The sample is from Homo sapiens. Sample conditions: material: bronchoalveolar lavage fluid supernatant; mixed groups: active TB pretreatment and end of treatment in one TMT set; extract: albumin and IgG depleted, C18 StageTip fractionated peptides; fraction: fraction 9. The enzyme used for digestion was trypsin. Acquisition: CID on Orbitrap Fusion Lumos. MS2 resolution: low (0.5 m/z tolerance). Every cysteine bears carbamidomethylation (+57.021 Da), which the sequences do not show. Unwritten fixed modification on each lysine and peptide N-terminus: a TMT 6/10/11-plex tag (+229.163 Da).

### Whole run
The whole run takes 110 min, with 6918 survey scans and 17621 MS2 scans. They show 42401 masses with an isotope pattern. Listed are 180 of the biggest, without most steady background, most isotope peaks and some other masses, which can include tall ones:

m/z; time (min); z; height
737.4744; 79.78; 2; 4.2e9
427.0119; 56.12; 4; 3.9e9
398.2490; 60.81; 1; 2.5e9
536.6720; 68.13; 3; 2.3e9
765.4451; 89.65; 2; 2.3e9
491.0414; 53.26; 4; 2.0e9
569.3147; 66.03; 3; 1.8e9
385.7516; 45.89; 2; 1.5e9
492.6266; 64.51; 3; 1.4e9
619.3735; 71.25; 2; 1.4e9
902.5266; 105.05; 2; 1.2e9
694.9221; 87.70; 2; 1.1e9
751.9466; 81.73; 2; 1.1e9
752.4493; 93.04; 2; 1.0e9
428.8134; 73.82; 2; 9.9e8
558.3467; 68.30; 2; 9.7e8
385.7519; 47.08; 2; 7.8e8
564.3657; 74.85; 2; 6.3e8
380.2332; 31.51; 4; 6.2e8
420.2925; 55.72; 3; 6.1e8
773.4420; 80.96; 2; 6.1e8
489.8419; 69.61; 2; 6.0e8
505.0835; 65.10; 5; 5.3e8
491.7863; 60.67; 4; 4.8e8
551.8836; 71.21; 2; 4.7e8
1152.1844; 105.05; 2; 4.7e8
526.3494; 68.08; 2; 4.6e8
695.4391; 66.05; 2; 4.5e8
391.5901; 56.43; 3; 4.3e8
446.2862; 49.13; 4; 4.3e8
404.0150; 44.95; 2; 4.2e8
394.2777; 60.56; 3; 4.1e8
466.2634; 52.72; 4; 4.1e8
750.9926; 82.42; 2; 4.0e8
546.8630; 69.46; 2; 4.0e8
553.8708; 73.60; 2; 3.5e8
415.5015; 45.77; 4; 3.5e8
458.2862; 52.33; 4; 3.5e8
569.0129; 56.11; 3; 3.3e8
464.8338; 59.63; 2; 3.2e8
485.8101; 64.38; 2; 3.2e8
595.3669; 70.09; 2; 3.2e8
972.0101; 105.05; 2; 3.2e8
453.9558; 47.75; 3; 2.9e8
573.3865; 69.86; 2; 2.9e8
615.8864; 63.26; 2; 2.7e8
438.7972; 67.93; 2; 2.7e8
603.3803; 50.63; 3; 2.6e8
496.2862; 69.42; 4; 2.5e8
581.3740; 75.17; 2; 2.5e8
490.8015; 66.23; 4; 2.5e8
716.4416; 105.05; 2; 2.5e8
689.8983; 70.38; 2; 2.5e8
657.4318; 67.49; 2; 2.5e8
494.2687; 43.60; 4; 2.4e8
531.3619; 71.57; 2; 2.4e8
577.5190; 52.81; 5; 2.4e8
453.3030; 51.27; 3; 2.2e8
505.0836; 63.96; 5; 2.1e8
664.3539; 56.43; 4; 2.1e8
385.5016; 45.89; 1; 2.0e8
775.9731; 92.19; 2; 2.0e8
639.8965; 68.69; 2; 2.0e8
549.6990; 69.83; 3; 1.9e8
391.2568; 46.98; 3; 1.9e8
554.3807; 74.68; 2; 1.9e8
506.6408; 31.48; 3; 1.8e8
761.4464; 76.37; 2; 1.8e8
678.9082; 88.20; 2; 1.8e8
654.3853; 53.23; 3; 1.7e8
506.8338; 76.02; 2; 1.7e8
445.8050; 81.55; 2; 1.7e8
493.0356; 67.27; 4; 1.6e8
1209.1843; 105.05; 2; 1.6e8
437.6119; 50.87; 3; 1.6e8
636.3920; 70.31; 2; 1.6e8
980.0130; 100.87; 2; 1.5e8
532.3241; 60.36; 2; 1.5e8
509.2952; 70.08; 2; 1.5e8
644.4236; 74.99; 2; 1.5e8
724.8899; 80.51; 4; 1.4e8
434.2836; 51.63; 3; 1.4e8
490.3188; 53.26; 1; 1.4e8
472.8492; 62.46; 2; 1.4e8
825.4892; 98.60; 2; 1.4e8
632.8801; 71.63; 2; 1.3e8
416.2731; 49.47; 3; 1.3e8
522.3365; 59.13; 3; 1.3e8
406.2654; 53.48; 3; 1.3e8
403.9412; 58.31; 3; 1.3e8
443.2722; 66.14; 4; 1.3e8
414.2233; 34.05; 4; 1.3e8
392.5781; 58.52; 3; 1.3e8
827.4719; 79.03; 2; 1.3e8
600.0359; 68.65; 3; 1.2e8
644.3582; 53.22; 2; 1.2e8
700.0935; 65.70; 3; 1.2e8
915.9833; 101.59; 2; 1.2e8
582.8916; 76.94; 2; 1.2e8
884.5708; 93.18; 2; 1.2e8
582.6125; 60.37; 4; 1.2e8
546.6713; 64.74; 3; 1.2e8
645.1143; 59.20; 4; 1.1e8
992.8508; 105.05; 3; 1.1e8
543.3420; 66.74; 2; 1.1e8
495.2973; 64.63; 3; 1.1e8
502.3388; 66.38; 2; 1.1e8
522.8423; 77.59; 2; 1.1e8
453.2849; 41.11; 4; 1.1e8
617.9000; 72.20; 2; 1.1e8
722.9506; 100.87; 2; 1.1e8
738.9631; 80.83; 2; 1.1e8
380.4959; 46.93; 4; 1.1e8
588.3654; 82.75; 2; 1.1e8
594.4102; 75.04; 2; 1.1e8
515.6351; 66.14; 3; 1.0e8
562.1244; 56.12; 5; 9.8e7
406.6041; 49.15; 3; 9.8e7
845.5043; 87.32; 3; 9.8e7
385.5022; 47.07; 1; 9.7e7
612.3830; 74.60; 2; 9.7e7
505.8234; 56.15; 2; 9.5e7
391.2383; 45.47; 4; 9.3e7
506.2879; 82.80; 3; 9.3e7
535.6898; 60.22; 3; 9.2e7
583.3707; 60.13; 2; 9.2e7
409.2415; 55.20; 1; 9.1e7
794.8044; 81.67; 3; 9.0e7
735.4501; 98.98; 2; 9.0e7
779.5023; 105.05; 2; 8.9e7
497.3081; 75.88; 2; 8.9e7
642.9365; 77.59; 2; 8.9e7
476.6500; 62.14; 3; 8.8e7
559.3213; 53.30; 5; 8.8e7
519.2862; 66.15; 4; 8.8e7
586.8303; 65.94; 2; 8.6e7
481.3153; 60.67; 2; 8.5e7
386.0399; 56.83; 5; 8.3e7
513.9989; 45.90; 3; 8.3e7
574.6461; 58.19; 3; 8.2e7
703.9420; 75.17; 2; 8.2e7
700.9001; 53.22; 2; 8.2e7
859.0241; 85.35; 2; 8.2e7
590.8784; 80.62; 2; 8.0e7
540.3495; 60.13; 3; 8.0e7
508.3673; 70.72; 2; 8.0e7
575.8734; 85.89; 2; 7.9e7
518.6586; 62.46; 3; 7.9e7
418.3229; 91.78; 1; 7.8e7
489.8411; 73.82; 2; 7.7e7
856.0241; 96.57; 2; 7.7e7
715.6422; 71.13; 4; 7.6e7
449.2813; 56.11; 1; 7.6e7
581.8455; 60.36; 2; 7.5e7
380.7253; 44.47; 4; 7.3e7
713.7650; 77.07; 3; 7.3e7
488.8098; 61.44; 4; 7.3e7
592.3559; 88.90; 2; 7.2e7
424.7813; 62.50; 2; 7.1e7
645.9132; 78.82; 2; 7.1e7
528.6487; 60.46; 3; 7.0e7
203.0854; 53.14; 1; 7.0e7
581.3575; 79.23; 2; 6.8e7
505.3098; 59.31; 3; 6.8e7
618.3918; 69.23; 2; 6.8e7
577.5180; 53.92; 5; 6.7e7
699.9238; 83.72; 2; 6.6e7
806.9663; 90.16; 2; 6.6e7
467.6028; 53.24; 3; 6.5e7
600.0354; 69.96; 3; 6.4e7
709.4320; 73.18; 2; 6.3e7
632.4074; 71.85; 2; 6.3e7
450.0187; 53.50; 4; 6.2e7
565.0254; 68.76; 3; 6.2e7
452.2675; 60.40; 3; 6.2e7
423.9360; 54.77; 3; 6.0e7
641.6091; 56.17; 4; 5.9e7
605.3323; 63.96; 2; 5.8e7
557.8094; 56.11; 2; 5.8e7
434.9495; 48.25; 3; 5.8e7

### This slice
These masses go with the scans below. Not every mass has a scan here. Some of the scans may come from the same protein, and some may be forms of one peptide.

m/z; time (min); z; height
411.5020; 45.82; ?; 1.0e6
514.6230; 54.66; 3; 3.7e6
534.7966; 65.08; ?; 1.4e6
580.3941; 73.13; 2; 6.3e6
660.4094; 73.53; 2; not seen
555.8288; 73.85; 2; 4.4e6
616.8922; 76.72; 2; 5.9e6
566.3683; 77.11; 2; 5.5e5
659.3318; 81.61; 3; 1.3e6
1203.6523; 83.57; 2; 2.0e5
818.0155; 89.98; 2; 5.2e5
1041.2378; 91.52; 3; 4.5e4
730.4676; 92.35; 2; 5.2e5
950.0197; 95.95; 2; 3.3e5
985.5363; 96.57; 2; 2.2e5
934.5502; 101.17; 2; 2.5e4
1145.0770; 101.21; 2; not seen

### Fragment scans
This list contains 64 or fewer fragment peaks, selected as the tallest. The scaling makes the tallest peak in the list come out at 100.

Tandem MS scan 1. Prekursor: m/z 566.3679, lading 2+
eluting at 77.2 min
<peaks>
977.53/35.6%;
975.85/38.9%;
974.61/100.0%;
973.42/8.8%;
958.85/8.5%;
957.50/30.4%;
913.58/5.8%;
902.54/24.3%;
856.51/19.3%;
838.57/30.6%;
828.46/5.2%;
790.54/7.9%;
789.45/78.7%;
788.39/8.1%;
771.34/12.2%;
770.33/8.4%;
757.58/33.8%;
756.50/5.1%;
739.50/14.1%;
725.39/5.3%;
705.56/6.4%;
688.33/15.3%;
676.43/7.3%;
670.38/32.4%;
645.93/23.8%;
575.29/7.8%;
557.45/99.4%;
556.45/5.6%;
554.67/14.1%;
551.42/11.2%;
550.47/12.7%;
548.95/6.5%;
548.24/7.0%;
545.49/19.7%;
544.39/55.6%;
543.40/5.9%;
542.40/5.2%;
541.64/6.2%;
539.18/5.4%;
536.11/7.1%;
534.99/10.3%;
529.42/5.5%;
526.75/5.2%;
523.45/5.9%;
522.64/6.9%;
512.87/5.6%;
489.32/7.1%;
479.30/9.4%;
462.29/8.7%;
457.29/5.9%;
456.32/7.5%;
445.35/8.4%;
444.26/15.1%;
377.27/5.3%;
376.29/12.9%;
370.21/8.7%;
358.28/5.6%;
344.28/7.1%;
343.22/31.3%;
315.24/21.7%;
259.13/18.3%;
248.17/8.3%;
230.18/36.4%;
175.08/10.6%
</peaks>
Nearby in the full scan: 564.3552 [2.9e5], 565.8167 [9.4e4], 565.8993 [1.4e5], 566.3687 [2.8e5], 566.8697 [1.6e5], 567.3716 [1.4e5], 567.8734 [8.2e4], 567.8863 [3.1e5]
Call: LTLLSVTR (0.98)
Assignments: 175.08 (y1), 259.13 (y2-NH3), 315.24 (a1), 343.22 (b1), 444.26 (b2), 462.29 (y4), 529.42 (a3), 557.45 (parent-H2O(2+)), 575.29 (y5), 670.38 (b4), 688.33 (y6), 739.50 (b5-H2O), 757.58 (b5), 771.34 (y7-H2O), 789.45 (y7), 790.54 (y7 13C), 838.57 (b6-H2O), 856.51 (b6), 957.50 (b7)

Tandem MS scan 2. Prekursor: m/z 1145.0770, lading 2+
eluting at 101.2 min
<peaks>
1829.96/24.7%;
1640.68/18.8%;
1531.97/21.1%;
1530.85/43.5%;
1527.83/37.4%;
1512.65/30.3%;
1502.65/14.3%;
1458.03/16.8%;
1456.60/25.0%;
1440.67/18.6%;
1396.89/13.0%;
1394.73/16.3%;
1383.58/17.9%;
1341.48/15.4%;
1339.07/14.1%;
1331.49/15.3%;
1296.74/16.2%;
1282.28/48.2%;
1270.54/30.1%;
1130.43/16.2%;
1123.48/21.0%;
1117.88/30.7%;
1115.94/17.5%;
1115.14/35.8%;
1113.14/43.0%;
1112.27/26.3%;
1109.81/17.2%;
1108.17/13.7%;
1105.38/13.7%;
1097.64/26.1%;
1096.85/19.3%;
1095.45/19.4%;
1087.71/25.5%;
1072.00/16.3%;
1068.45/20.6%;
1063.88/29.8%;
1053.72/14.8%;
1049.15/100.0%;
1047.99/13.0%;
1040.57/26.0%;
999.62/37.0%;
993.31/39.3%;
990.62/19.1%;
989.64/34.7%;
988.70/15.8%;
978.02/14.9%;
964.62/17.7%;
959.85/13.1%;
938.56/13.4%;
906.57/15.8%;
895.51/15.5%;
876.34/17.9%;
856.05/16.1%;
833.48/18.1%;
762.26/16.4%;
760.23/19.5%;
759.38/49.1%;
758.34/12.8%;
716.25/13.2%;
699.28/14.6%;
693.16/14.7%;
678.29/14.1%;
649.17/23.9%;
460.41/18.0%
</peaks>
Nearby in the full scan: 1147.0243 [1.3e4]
Call: NTGFLAWYNSFPSDATLR (0.90)
Assignments: 460.41 (y4), 649.17 (b4), 759.38 (y7), 760.23 (y7 13C), 762.26 (b5), 833.48 (b6), 906.57 (y8), 993.31 (y9), 1270.54 (y11), 1296.74 (b9), 1383.58 (b10), 1456.60 (y12), 1512.65 (b11-H2O), 1527.83 (y13), 1530.85 (b11), 1531.97 (b11 13C), 1640.68 (y14), 1829.96 (b14)

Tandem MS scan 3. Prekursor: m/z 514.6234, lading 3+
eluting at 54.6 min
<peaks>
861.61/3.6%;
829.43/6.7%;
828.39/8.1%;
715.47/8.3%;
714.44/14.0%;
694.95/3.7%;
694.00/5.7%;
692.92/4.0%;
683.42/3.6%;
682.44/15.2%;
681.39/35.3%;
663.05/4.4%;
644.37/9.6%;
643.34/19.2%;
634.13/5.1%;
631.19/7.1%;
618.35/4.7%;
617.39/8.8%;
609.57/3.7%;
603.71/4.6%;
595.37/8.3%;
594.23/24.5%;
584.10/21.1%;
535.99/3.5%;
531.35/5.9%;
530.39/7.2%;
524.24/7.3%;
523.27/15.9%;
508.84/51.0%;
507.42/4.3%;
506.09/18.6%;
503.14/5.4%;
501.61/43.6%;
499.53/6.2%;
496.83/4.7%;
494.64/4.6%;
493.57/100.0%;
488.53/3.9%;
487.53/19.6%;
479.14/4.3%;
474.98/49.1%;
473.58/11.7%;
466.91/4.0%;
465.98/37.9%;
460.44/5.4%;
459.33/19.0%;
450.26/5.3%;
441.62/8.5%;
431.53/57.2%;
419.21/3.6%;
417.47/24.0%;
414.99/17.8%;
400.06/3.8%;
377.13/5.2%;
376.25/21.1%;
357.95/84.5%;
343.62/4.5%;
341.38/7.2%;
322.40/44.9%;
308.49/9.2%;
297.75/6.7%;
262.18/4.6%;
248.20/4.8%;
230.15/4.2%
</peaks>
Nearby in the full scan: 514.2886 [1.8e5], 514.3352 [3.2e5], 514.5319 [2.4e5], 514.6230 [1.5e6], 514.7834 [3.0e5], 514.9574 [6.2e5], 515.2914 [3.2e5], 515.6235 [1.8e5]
Call: LYHAFSAM(+15.99)K (0.99)
Assignments: 262.18 (y2(2+)), 322.40 (b3(2+)), 357.95 (b4(2+)), 376.25 (y1), 377.13 (y1 13C), 414.99 (y5(2+)), 431.53 (b5(2+)), 450.26 (y6(2+)), 465.98 (b6-H2O(2+)), 474.98 (b6(2+)), 508.84 (parent-H2O(3+)), 523.27 (y2), 524.24 (y2 13C), 584.10 (b8(2+)), 594.23 (y3), 595.37 (y3 13C), 643.34 (b3), 644.37 (b3 13C), 681.39 (y4), 682.44 (y4 13C), 714.44 (b4), 715.47 (b4 13C), 828.39 (y5)

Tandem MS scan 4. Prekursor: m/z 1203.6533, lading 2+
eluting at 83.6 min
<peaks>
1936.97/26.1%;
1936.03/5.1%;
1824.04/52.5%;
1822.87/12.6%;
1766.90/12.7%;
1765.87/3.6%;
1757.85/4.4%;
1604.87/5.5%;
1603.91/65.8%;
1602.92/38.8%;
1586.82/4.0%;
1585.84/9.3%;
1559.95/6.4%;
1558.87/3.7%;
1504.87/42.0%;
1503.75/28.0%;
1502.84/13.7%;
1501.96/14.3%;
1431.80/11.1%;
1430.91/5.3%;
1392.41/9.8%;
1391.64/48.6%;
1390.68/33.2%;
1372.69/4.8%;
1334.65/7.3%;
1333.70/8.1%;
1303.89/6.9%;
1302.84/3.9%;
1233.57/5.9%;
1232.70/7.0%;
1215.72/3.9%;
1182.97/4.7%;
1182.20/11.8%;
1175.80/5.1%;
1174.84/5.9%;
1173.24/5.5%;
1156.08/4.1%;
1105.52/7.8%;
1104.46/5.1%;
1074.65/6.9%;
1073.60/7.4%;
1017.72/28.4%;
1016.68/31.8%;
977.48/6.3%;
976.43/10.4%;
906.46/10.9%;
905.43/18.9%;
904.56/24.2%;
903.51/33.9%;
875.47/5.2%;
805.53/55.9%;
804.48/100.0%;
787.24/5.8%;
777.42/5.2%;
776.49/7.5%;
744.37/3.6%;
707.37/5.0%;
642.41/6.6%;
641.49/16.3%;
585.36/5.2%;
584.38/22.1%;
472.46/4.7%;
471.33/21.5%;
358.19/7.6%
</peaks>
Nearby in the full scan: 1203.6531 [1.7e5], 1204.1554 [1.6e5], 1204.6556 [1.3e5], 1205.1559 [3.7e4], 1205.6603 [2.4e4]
Call: QIIGYVIGTQQATPGPAYSGR (0.99)
Assignments: 358.19 (b1), 471.33 (b2), 472.46 (b2 13C), 584.38 (b3), 585.36 (b3 13C), 641.49 (b4), 642.41 (b4 13C), 707.37 (y7), 776.49 (a5), 804.48 (b5 or y8), 875.47 (a6), 903.51 (b6), 904.56 (b6 13C), 905.43 (y9), 906.46 (y9 13C), 976.43 (y10), 977.48 (y10 13C), 1016.68 (b7), 1073.60 (b8), 1104.46 (y11), 1174.84 (b9), 1175.80 (b9 13C), 1215.72 (y12-NH3), 1232.70 (y12), 1233.57 (y12 13C), 1302.84 (b10), 1333.70 (y13), 1334.65 (y13 13C), 1372.69 (y14-H2O), 1390.68 (y14), 1430.91 (b11), 1501.96 (b12), 1502.84 (b12 13C), 1503.75 (y15), 1585.84 (b13-NH3 or y16-NH3), 1602.92 (y16 or b13), 1765.87 (y17), 1822.87 (y18), 1936.03 (y19)

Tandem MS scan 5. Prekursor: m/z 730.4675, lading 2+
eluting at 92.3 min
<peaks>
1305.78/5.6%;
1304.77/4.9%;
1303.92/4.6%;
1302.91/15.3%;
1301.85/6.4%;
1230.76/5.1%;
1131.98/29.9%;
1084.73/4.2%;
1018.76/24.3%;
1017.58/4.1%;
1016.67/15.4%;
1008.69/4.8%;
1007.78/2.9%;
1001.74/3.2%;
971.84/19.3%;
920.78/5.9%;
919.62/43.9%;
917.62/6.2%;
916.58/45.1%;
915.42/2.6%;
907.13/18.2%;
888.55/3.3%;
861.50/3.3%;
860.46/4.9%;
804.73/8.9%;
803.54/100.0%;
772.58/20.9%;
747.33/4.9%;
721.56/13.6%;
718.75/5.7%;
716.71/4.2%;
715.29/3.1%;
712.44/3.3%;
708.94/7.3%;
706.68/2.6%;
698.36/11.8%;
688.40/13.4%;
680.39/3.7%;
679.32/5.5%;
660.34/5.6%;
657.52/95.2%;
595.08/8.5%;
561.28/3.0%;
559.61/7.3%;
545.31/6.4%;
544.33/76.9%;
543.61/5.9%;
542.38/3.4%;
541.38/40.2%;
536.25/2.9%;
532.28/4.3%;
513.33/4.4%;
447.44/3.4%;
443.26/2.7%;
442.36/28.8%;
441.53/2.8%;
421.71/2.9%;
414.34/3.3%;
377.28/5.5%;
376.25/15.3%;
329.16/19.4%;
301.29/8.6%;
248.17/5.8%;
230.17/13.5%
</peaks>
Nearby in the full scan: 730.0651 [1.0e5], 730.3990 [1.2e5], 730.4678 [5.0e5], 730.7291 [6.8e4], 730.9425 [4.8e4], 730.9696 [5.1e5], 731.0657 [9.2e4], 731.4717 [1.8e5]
Call: VLVFDIPAK (0.99)
Assignments: 301.29 (a1), 329.16 (b1), 376.25 (y1), 377.28 (y1 13C), 414.34 (a2), 442.36 (b2), 443.26 (b2 13C), 447.44 (y2), 513.33 (a3), 541.38 (b3), 542.38 (b3 13C), 544.33 (y3), 545.31 (y3 13C), 657.52 (y4), 688.40 (b4), 721.56 (parent-H2O(2+)), 772.58 (y5), 803.54 (b5), 804.73 (b5 13C), 916.58 (b6), 917.62 (b6 13C), 919.62 (y6), 920.78 (y6 13C), 1001.74 (y7-NH3), 1018.76 (y7), 1084.73 (b8), 1131.98 (y8)

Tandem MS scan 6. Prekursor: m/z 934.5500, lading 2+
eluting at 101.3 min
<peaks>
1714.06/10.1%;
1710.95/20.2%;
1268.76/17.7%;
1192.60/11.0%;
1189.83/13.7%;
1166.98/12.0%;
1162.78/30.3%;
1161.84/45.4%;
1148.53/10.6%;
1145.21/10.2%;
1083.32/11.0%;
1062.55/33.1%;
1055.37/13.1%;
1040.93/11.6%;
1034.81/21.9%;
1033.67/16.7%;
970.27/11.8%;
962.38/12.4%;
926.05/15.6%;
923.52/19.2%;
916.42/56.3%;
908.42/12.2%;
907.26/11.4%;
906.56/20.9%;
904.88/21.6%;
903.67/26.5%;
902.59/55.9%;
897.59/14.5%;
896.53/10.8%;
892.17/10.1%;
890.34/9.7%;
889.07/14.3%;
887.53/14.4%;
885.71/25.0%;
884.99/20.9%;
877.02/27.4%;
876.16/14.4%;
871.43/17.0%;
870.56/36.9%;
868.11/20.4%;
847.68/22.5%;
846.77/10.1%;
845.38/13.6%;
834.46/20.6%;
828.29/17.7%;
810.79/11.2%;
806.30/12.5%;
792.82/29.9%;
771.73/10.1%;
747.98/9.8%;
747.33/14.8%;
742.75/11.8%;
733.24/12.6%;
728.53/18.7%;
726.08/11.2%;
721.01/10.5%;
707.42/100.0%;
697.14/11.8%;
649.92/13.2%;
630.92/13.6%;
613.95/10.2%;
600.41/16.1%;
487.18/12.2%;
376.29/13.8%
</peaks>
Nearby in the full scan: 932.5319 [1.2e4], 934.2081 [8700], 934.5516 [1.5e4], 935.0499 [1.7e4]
Call: SGLIFSVEVPFSK (0.99)
Assignments: 376.29 (y1), 487.18 (b3), 600.41 (b4), 707.42 (y4), 747.33 (b5), 747.98 (y11(2+)), 806.30 (y5), 834.46 (b6), 1034.81 (y7), 1062.55 (b8), 1161.84 (b9), 1162.78 (b9 13C), 1268.76 (y9)

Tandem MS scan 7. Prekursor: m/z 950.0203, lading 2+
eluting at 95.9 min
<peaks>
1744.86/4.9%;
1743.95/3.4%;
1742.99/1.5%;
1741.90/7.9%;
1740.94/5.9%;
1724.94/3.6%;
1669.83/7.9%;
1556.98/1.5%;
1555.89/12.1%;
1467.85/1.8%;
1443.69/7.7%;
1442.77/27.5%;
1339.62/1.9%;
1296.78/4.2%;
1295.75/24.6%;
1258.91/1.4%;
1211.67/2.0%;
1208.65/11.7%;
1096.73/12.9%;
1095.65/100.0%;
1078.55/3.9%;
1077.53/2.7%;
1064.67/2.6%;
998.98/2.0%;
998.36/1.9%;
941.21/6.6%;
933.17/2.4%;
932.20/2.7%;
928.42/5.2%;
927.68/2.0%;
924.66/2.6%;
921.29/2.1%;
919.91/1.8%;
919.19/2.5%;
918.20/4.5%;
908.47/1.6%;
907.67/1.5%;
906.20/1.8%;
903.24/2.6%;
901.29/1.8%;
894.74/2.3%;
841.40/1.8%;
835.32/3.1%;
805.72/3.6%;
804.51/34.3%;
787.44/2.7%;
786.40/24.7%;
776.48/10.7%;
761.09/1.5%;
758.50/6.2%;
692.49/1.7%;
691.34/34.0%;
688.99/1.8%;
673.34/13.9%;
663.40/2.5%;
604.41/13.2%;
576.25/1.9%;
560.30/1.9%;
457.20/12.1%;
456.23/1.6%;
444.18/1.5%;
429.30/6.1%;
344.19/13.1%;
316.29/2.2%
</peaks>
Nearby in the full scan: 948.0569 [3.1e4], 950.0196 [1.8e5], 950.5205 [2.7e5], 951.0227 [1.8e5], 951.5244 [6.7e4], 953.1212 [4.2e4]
Call: NIFSIPYFQQTGVR (0.99)
Assignments: 316.29 (a1), 344.19 (b1), 429.30 (a2), 457.20 (b2), 560.30 (y5), 604.41 (b3), 663.40 (a4), 673.34 (b4-H2O), 691.34 (b4), 692.49 (b4 13C), 776.48 (a5), 786.40 (b5-H2O), 804.51 (b5), 941.21 (parent-H2O(2+)), 1064.67 (b7), 1077.53 (y9-H2O), 1078.55 (y9-NH3), 1095.65 (y9), 1096.73 (y9 13C), 1208.65 (y10), 1211.67 (b8), 1295.75 (y11), 1296.78 (y11 13C), 1442.77 (y12), 1443.69 (y12 13C), 1467.85 (b10), 1555.89 (y13), 1556.98 (y13 13C), 1724.94 (b13)

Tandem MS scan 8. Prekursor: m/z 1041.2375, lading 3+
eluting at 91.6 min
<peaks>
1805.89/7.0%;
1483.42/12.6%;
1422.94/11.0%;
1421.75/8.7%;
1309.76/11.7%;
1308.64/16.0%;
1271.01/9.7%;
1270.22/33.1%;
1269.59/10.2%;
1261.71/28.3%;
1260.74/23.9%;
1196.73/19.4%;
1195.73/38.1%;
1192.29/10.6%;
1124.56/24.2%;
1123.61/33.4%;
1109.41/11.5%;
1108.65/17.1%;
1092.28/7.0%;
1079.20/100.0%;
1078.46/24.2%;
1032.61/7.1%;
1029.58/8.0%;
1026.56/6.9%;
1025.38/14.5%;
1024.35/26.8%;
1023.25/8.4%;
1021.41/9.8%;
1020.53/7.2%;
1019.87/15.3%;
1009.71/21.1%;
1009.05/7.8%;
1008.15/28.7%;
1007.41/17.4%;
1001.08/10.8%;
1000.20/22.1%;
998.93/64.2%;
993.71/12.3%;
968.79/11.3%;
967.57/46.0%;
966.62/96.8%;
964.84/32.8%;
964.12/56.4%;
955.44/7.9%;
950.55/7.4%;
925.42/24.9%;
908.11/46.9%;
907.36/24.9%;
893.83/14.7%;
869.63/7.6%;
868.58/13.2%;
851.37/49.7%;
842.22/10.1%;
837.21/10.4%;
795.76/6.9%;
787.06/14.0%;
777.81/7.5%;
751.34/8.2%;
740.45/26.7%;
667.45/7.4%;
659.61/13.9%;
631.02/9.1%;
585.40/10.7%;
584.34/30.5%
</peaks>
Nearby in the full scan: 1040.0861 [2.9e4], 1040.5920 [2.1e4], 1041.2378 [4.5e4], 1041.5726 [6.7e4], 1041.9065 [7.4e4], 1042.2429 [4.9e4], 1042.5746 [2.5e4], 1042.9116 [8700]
Call: NLTYFGVVHGPSAQLLSAAPEGVPLAQR (0.99)
Assignments: 584.34 (y5), 585.40 (y5 13C), 631.02 (b9(2+)), 659.61 (b10(2+)), 740.45 (y7), 751.34 (b12(2+)), 787.06 (b13(2+)), 842.22 (b14-H2O(2+)), 851.37 (b14(2+) or b5-NH3), 868.58 (b5), 907.36 (b15(2+) or b6-H2O), 925.42 (b6), 964.12 (b16(2+)), 966.62 (y9), 967.57 (y9 13C), 1000.20 (y20(2+)), 1007.41 (b17(2+) or b7-NH3), 1020.53 (y10-NH3), 1078.46 (b19(2+)), 1108.65 (y11), 1123.61 (b8), 1124.56 (b8 13C), 1195.73 (y12), 1196.73 (y12 13C), 1260.74 (b9), 1269.59 (b23(2+)), 1308.64 (y13), 1309.76 (y13 13C), 1421.75 (y14)

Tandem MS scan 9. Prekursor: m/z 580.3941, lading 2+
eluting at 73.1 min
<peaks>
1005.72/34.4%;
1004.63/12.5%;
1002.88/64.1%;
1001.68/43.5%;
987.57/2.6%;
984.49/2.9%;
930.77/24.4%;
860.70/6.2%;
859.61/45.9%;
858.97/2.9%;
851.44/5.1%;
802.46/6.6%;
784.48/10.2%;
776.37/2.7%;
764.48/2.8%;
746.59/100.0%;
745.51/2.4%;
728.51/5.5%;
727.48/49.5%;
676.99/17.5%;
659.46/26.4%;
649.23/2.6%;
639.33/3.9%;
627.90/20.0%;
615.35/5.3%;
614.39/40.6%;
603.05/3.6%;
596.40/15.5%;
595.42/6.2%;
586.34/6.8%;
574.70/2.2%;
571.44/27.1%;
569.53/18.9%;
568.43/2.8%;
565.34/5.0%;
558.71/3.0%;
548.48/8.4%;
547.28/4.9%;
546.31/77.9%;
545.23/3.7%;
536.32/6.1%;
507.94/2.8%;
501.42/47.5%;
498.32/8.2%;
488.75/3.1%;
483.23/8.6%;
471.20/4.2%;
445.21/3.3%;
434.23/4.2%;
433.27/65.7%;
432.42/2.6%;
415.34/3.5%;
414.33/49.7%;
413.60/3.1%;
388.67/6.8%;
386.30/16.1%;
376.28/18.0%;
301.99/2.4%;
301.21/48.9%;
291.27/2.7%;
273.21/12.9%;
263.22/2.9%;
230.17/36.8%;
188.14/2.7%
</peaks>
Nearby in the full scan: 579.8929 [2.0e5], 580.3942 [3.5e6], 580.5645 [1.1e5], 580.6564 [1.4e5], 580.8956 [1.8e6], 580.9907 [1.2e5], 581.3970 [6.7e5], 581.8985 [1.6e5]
Call: AISILGK (0.99)
Assignments: 273.21 (a1), 301.21 (b1), 376.28 (y1), 386.30 (a2), 414.33 (b2), 433.27 (y2), 434.23 (y2 13C), 483.23 (b3-H2O), 501.42 (b3), 546.31 (y3), 547.28 (y3 13C), 571.44 (parent-H2O(2+)), 596.40 (b4-H2O), 614.39 (b4), 615.35 (b4 13C), 659.46 (y4), 727.48 (b5), 746.59 (y5), 784.48 (b6), 859.61 (y6), 860.70 (y6 13C)

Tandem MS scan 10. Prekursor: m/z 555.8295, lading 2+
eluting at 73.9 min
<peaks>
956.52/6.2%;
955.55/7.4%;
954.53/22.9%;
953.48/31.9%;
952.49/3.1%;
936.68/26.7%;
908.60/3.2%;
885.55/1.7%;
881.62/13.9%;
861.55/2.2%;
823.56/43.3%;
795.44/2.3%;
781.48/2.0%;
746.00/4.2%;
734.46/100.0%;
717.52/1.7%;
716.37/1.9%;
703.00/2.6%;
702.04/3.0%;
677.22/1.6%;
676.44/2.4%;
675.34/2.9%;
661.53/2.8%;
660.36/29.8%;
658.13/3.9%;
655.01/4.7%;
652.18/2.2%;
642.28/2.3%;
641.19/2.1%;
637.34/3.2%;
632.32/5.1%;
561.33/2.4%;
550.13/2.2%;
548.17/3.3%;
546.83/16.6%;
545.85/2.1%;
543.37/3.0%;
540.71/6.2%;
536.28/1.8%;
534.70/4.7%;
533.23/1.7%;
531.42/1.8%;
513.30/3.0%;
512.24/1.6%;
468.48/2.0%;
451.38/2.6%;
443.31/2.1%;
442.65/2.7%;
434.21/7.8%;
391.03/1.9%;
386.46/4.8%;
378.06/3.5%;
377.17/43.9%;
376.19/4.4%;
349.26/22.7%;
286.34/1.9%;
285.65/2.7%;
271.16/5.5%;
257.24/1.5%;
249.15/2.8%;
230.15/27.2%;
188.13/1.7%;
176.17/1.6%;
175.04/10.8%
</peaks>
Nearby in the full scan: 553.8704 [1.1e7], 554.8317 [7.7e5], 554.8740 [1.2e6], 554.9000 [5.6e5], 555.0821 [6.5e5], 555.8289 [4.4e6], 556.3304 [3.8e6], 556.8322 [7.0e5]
Call: FPSVYLR (0.99)
Assignments: 175.04 (y1), 271.16 (y2-NH3), 349.26 (a1), 377.17 (b1), 378.06 (b1 13C), 434.21 (y3-NH3), 451.38 (y3), 543.37 (b3-H2O), 546.83 (parent-H2O(2+)), 561.33 (b3), 637.34 (y5), 642.28 (b4-H2O), 660.36 (b4), 661.53 (b4 13C), 734.46 (y6), 795.44 (a5), 823.56 (b5), 936.68 (b6)

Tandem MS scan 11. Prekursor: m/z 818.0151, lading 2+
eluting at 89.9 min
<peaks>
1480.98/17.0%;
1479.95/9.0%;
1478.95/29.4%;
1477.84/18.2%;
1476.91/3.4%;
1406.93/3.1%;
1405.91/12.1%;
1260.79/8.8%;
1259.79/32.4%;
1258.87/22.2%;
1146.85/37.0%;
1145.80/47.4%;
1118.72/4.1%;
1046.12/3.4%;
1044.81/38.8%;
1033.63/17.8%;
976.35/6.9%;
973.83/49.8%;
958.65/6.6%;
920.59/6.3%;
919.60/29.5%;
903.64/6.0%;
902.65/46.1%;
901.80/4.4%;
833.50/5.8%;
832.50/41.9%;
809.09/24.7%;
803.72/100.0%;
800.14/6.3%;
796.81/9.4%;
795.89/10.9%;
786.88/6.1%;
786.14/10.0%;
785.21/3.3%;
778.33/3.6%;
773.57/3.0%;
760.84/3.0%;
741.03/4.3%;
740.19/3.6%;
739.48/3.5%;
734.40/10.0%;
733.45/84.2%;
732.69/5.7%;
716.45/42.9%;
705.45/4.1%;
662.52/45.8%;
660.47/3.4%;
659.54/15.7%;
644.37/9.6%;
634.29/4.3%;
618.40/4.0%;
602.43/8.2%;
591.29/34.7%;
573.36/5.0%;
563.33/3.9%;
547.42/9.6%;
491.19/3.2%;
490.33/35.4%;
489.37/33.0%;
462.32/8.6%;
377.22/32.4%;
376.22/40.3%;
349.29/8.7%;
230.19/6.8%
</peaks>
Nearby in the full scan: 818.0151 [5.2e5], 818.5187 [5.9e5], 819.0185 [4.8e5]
Call: FLTAAVSGGIIK (0.99)
Assignments: 349.29 (a1), 376.22 (y1), 462.32 (a2), 489.37 (y2), 490.33 (b2), 491.19 (b2 13C), 563.33 (a3), 591.29 (b3), 602.43 (y3), 634.29 (a4), 644.37 (b4-H2O), 659.54 (y4), 660.47 (y4 13C), 662.52 (b4), 705.45 (a5), 716.45 (y5), 733.45 (b5), 734.40 (b5 13C), 803.72 (y6), 809.09 (parent-H2O(2+)), 832.50 (b6), 833.50 (b6 13C), 902.65 (y7), 903.64 (y7 13C), 919.60 (b7), 920.59 (b7 13C), 958.65 (b8-H2O), 973.83 (y8), 1033.63 (b9), 1044.81 (y9), 1118.72 (a10), 1145.80 (y10), 1146.85 (y10 13C), 1258.87 (y11), 1259.79 (b11), 1260.79 (b11 13C)

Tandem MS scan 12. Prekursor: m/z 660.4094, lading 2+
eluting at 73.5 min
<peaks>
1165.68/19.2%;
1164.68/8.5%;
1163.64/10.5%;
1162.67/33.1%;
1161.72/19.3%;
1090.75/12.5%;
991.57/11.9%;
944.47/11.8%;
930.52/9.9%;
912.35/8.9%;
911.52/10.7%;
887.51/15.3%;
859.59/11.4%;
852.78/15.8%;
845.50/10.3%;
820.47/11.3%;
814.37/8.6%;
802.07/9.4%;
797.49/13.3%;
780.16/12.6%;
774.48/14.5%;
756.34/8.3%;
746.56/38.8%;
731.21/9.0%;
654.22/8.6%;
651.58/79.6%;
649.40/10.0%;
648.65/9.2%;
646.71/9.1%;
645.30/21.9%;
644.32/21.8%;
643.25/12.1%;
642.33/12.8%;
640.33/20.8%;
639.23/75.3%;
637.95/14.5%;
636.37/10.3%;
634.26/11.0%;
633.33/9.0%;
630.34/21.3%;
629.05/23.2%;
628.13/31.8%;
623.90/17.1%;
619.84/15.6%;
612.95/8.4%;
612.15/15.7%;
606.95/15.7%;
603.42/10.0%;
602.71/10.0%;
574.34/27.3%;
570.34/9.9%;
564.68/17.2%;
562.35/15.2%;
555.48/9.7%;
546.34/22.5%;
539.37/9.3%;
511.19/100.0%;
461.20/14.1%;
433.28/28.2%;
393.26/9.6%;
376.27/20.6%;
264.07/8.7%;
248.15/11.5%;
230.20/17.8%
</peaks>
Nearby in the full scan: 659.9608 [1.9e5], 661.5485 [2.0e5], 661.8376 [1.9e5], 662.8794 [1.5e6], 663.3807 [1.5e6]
Against scan 9, the neutral mass is about 160.03 Da heavier. Shared peaks include scan 9's y1, y5 and y6. Moved by the same mass: scan 9's b1 to 461.20 (b2 here), b2 to 574.34 (b3 here), b4 to 774.48 (b5 here), b5 to 887.51 (b6 here), b6 to 944.47 (b7 here).
Call: CAISILGK (0.99)
Assignments: 376.27 (y1), 433.28 (y2 or a2), 461.20 (b2), 546.34 (y3 or a3), 574.34 (b3), 651.58 (parent-H2O(2+)), 746.56 (y5), 756.34 (b5-H2O), 774.48 (b5), 859.59 (y6), 887.51 (b6), 930.52 (y7), 944.47 (b7)

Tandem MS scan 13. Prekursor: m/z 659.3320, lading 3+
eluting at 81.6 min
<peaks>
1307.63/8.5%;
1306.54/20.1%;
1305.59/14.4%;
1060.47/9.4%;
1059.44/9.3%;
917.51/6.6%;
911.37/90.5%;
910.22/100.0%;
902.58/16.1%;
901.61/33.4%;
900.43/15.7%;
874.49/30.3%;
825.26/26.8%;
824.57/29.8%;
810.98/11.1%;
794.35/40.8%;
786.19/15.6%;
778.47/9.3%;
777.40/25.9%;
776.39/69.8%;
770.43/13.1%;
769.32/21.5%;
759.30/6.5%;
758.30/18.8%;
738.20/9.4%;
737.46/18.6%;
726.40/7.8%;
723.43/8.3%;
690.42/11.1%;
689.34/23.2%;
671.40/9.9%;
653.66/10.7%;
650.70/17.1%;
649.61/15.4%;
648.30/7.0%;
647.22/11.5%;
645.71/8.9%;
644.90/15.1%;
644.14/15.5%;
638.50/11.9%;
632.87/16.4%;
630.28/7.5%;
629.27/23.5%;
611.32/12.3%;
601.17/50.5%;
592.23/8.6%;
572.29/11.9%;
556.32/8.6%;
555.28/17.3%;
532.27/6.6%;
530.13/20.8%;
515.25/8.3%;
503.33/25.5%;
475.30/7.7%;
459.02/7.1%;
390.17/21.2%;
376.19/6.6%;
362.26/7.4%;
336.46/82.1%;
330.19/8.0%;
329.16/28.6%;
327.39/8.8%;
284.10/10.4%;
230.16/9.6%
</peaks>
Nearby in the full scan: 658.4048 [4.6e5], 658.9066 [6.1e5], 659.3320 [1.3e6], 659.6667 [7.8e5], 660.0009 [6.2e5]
Call: CLWSPWMDVSRPGR (0.99)
Assignments: 329.16 (y3), 336.46 (y6(2+)), 362.26 (a1), 390.17 (b1), 459.02 (y8(2+)), 475.30 (a2), 503.33 (b2), 555.28 (y5-NH3), 572.29 (y5), 601.17 (y10(2+)), 671.40 (y6), 689.34 (b3), 690.42 (b3 13C), 737.46 (y12(2+) or b10-H2O(2+)), 758.30 (b4-H2O), 759.30 (b4-H2O 13C), 776.39 (b4), 777.40 (b4 13C), 794.35 (y13(2+)), 824.57 (b11(2+)), 900.43 (y8-NH3), 901.61 (b13(2+)), 917.51 (y8), 1059.44 (b6), 1305.59 (b8)

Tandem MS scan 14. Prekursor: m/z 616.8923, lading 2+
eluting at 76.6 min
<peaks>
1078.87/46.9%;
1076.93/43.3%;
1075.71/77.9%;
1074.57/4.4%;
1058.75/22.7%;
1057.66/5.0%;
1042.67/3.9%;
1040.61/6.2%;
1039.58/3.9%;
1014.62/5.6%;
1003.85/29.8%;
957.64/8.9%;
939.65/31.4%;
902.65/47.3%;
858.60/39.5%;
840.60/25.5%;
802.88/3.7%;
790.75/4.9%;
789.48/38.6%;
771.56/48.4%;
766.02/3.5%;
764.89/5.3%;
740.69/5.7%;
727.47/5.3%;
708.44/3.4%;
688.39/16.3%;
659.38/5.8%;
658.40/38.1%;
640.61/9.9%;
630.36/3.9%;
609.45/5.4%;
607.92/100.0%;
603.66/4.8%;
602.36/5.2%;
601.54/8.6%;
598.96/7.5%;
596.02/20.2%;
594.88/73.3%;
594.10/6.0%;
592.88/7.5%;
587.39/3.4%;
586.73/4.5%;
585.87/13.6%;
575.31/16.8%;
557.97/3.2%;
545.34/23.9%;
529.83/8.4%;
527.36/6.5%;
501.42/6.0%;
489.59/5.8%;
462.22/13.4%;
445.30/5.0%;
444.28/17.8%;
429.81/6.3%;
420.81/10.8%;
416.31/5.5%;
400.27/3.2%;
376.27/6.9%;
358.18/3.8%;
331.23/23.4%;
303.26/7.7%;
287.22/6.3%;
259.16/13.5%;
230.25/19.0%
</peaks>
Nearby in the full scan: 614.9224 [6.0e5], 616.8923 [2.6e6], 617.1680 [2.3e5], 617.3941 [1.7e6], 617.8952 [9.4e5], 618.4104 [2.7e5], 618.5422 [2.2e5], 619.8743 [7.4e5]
Compared with scan 1, the neutral mass is about 101.05 Da heavier. Recurring here: scan 1's y4, y5, y6 and y7. Moved by the same mass: scan 1's b1 to 444.28 (b2 here), b2 to 545.34 (b3 here), b4 to 771.56 (b5 here), b5 to 858.60 (b6 here), b6 to 957.64 (b7 here).
Call: TLTLLSVTR (0.99)
Assignments: 259.16 (y2-NH3), 303.26 (a1), 331.23 (b1), 358.18 (y3-NH3), 416.31 (a2), 444.28 (b2), 462.22 (y4), 527.36 (b3-H2O), 545.34 (b3), 575.31 (y5), 607.92 (parent-H2O(2+)), 658.40 (b4), 659.38 (b4 13C), 688.39 (y6), 771.56 (b5), 789.48 (y7), 840.60 (b6-H2O), 858.60 (b6), 902.65 (y8), 939.65 (b7-H2O), 957.64 (b7), 1040.61 (b8-H2O), 1058.75 (b8)

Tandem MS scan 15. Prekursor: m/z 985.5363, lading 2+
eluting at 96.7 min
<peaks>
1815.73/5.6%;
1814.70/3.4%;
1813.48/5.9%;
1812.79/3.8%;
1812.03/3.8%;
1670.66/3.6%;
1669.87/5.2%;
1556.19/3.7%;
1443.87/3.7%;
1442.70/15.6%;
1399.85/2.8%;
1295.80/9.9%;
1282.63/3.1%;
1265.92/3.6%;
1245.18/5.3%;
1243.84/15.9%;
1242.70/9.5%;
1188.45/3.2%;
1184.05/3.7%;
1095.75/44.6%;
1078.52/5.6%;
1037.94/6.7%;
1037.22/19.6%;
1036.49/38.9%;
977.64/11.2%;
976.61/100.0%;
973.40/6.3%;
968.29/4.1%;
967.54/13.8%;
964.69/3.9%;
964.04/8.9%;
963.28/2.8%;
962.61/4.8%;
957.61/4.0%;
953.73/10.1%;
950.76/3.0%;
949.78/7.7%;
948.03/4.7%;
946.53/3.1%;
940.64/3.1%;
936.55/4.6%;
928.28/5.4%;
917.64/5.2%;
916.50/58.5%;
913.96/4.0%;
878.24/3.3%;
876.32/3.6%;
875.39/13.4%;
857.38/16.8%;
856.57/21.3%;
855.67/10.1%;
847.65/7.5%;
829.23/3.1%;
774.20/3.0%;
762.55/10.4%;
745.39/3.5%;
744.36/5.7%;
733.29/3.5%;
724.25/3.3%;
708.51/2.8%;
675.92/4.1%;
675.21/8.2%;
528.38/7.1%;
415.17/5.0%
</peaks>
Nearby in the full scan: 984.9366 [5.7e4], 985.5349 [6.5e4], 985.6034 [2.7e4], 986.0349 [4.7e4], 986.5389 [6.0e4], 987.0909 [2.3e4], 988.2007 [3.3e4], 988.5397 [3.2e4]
Compared with scan 7, this peptide measures about 71.03 Da heavier. Recurring here: scan 7's y9, y11 and y12. Shifted by that mass: scan 7's b2 to 528.38 (b3 here), b3 to 675.21 (b4 here), b4 to 762.55 (b5 here), b5 to 875.39 (b6 here), b8 to 1282.63 (b9 here).
Call: ANIFSIPYFQQTGVR (0.99)
Assignments: 528.38 (b3), 675.21 (b4), 744.36 (b5-H2O), 762.55 (b5), 847.65 (a6), 875.39 (b6), 876.32 (b6 13C), 976.61 (parent-H2O(2+)), 1078.52 (y9-NH3), 1095.75 (y9), 1282.63 (b9), 1295.80 (y11), 1442.70 (y12), 1443.87 (y12 13C), 1669.87 (y14)

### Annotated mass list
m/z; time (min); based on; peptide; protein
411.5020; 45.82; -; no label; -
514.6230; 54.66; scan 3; LYHAFSAM(+15.99)K; SERPING1
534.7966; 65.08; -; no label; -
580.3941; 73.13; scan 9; AISILGK; LDHB (or a close relative)
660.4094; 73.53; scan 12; CAISILGK; LDHB
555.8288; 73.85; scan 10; FPSVYLR; DMBT1
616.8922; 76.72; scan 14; TLTLLSVTR; CEACAM5 (or a close relative)
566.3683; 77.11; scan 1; LTLLSVTR; CEACAM5 (or a close relative)
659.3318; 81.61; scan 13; CLWSPWMDVSRPGR; MUC5AC
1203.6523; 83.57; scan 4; QIIGYVIGTQQATPGPAYSGR; CEACAM5
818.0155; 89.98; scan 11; FLTAAVSGGIIK; DMBT1
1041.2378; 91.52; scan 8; NLTYFGVVHGPSAQLLSAAPEGVPLAQR; WDR54
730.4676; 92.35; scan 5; VLVFDIPAK; WDR54
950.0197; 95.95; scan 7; NIFSIPYFQQTGVR; PGM1
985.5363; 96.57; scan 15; ANIFSIPYFQQTGVR; PGM1
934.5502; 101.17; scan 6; SGLIFSVEVPFSK; MUC5AC
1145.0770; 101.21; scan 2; NTGFLAWYNSFPSDATLR; DMBT1

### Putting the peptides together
- Scans 1, 4 and 14: 3 peptides of Cell adhesion molecule CEACAM5 (CEACAM5, P06731). These scans cover residues 78-98 and 377-385 of its 702 residues. 2 of the peptides could also come from a close relative.
- Scans 2, 10 and 11: 3 peptides of Scavenger receptor cysteine-rich domain-containing protein DMBT1 (DMBT1, Q9UGM3). These scans cover residues 1867-1884, 2196-2207 and 2353-2359 of its 2413 residues.
- Scans 5 and 8: 2 peptides of WD repeat-containing protein 54 (WDR54, Q9H977). These scans cover residues 30-57 and 142-150 of its 334 residues.
- Scans 6 and 13: 2 peptides of Mucin-5AC (MUC5AC, P98088). These scans cover residues 1387-1400 and 5042-5054 of its 5654 residues.
- Scans 7 and 15: 2 peptides of Phosphoglucomutase-1 (PGM1, P36871). These scans cover residues 315-329 of its 562 residues.
- Scans 9 and 12: 2 peptides of L-lactate dehydrogenase B chain (LDHB, P07195). These scans cover residues 36-43 of its 334 residues. 1 of the peptides could also come from a close relative.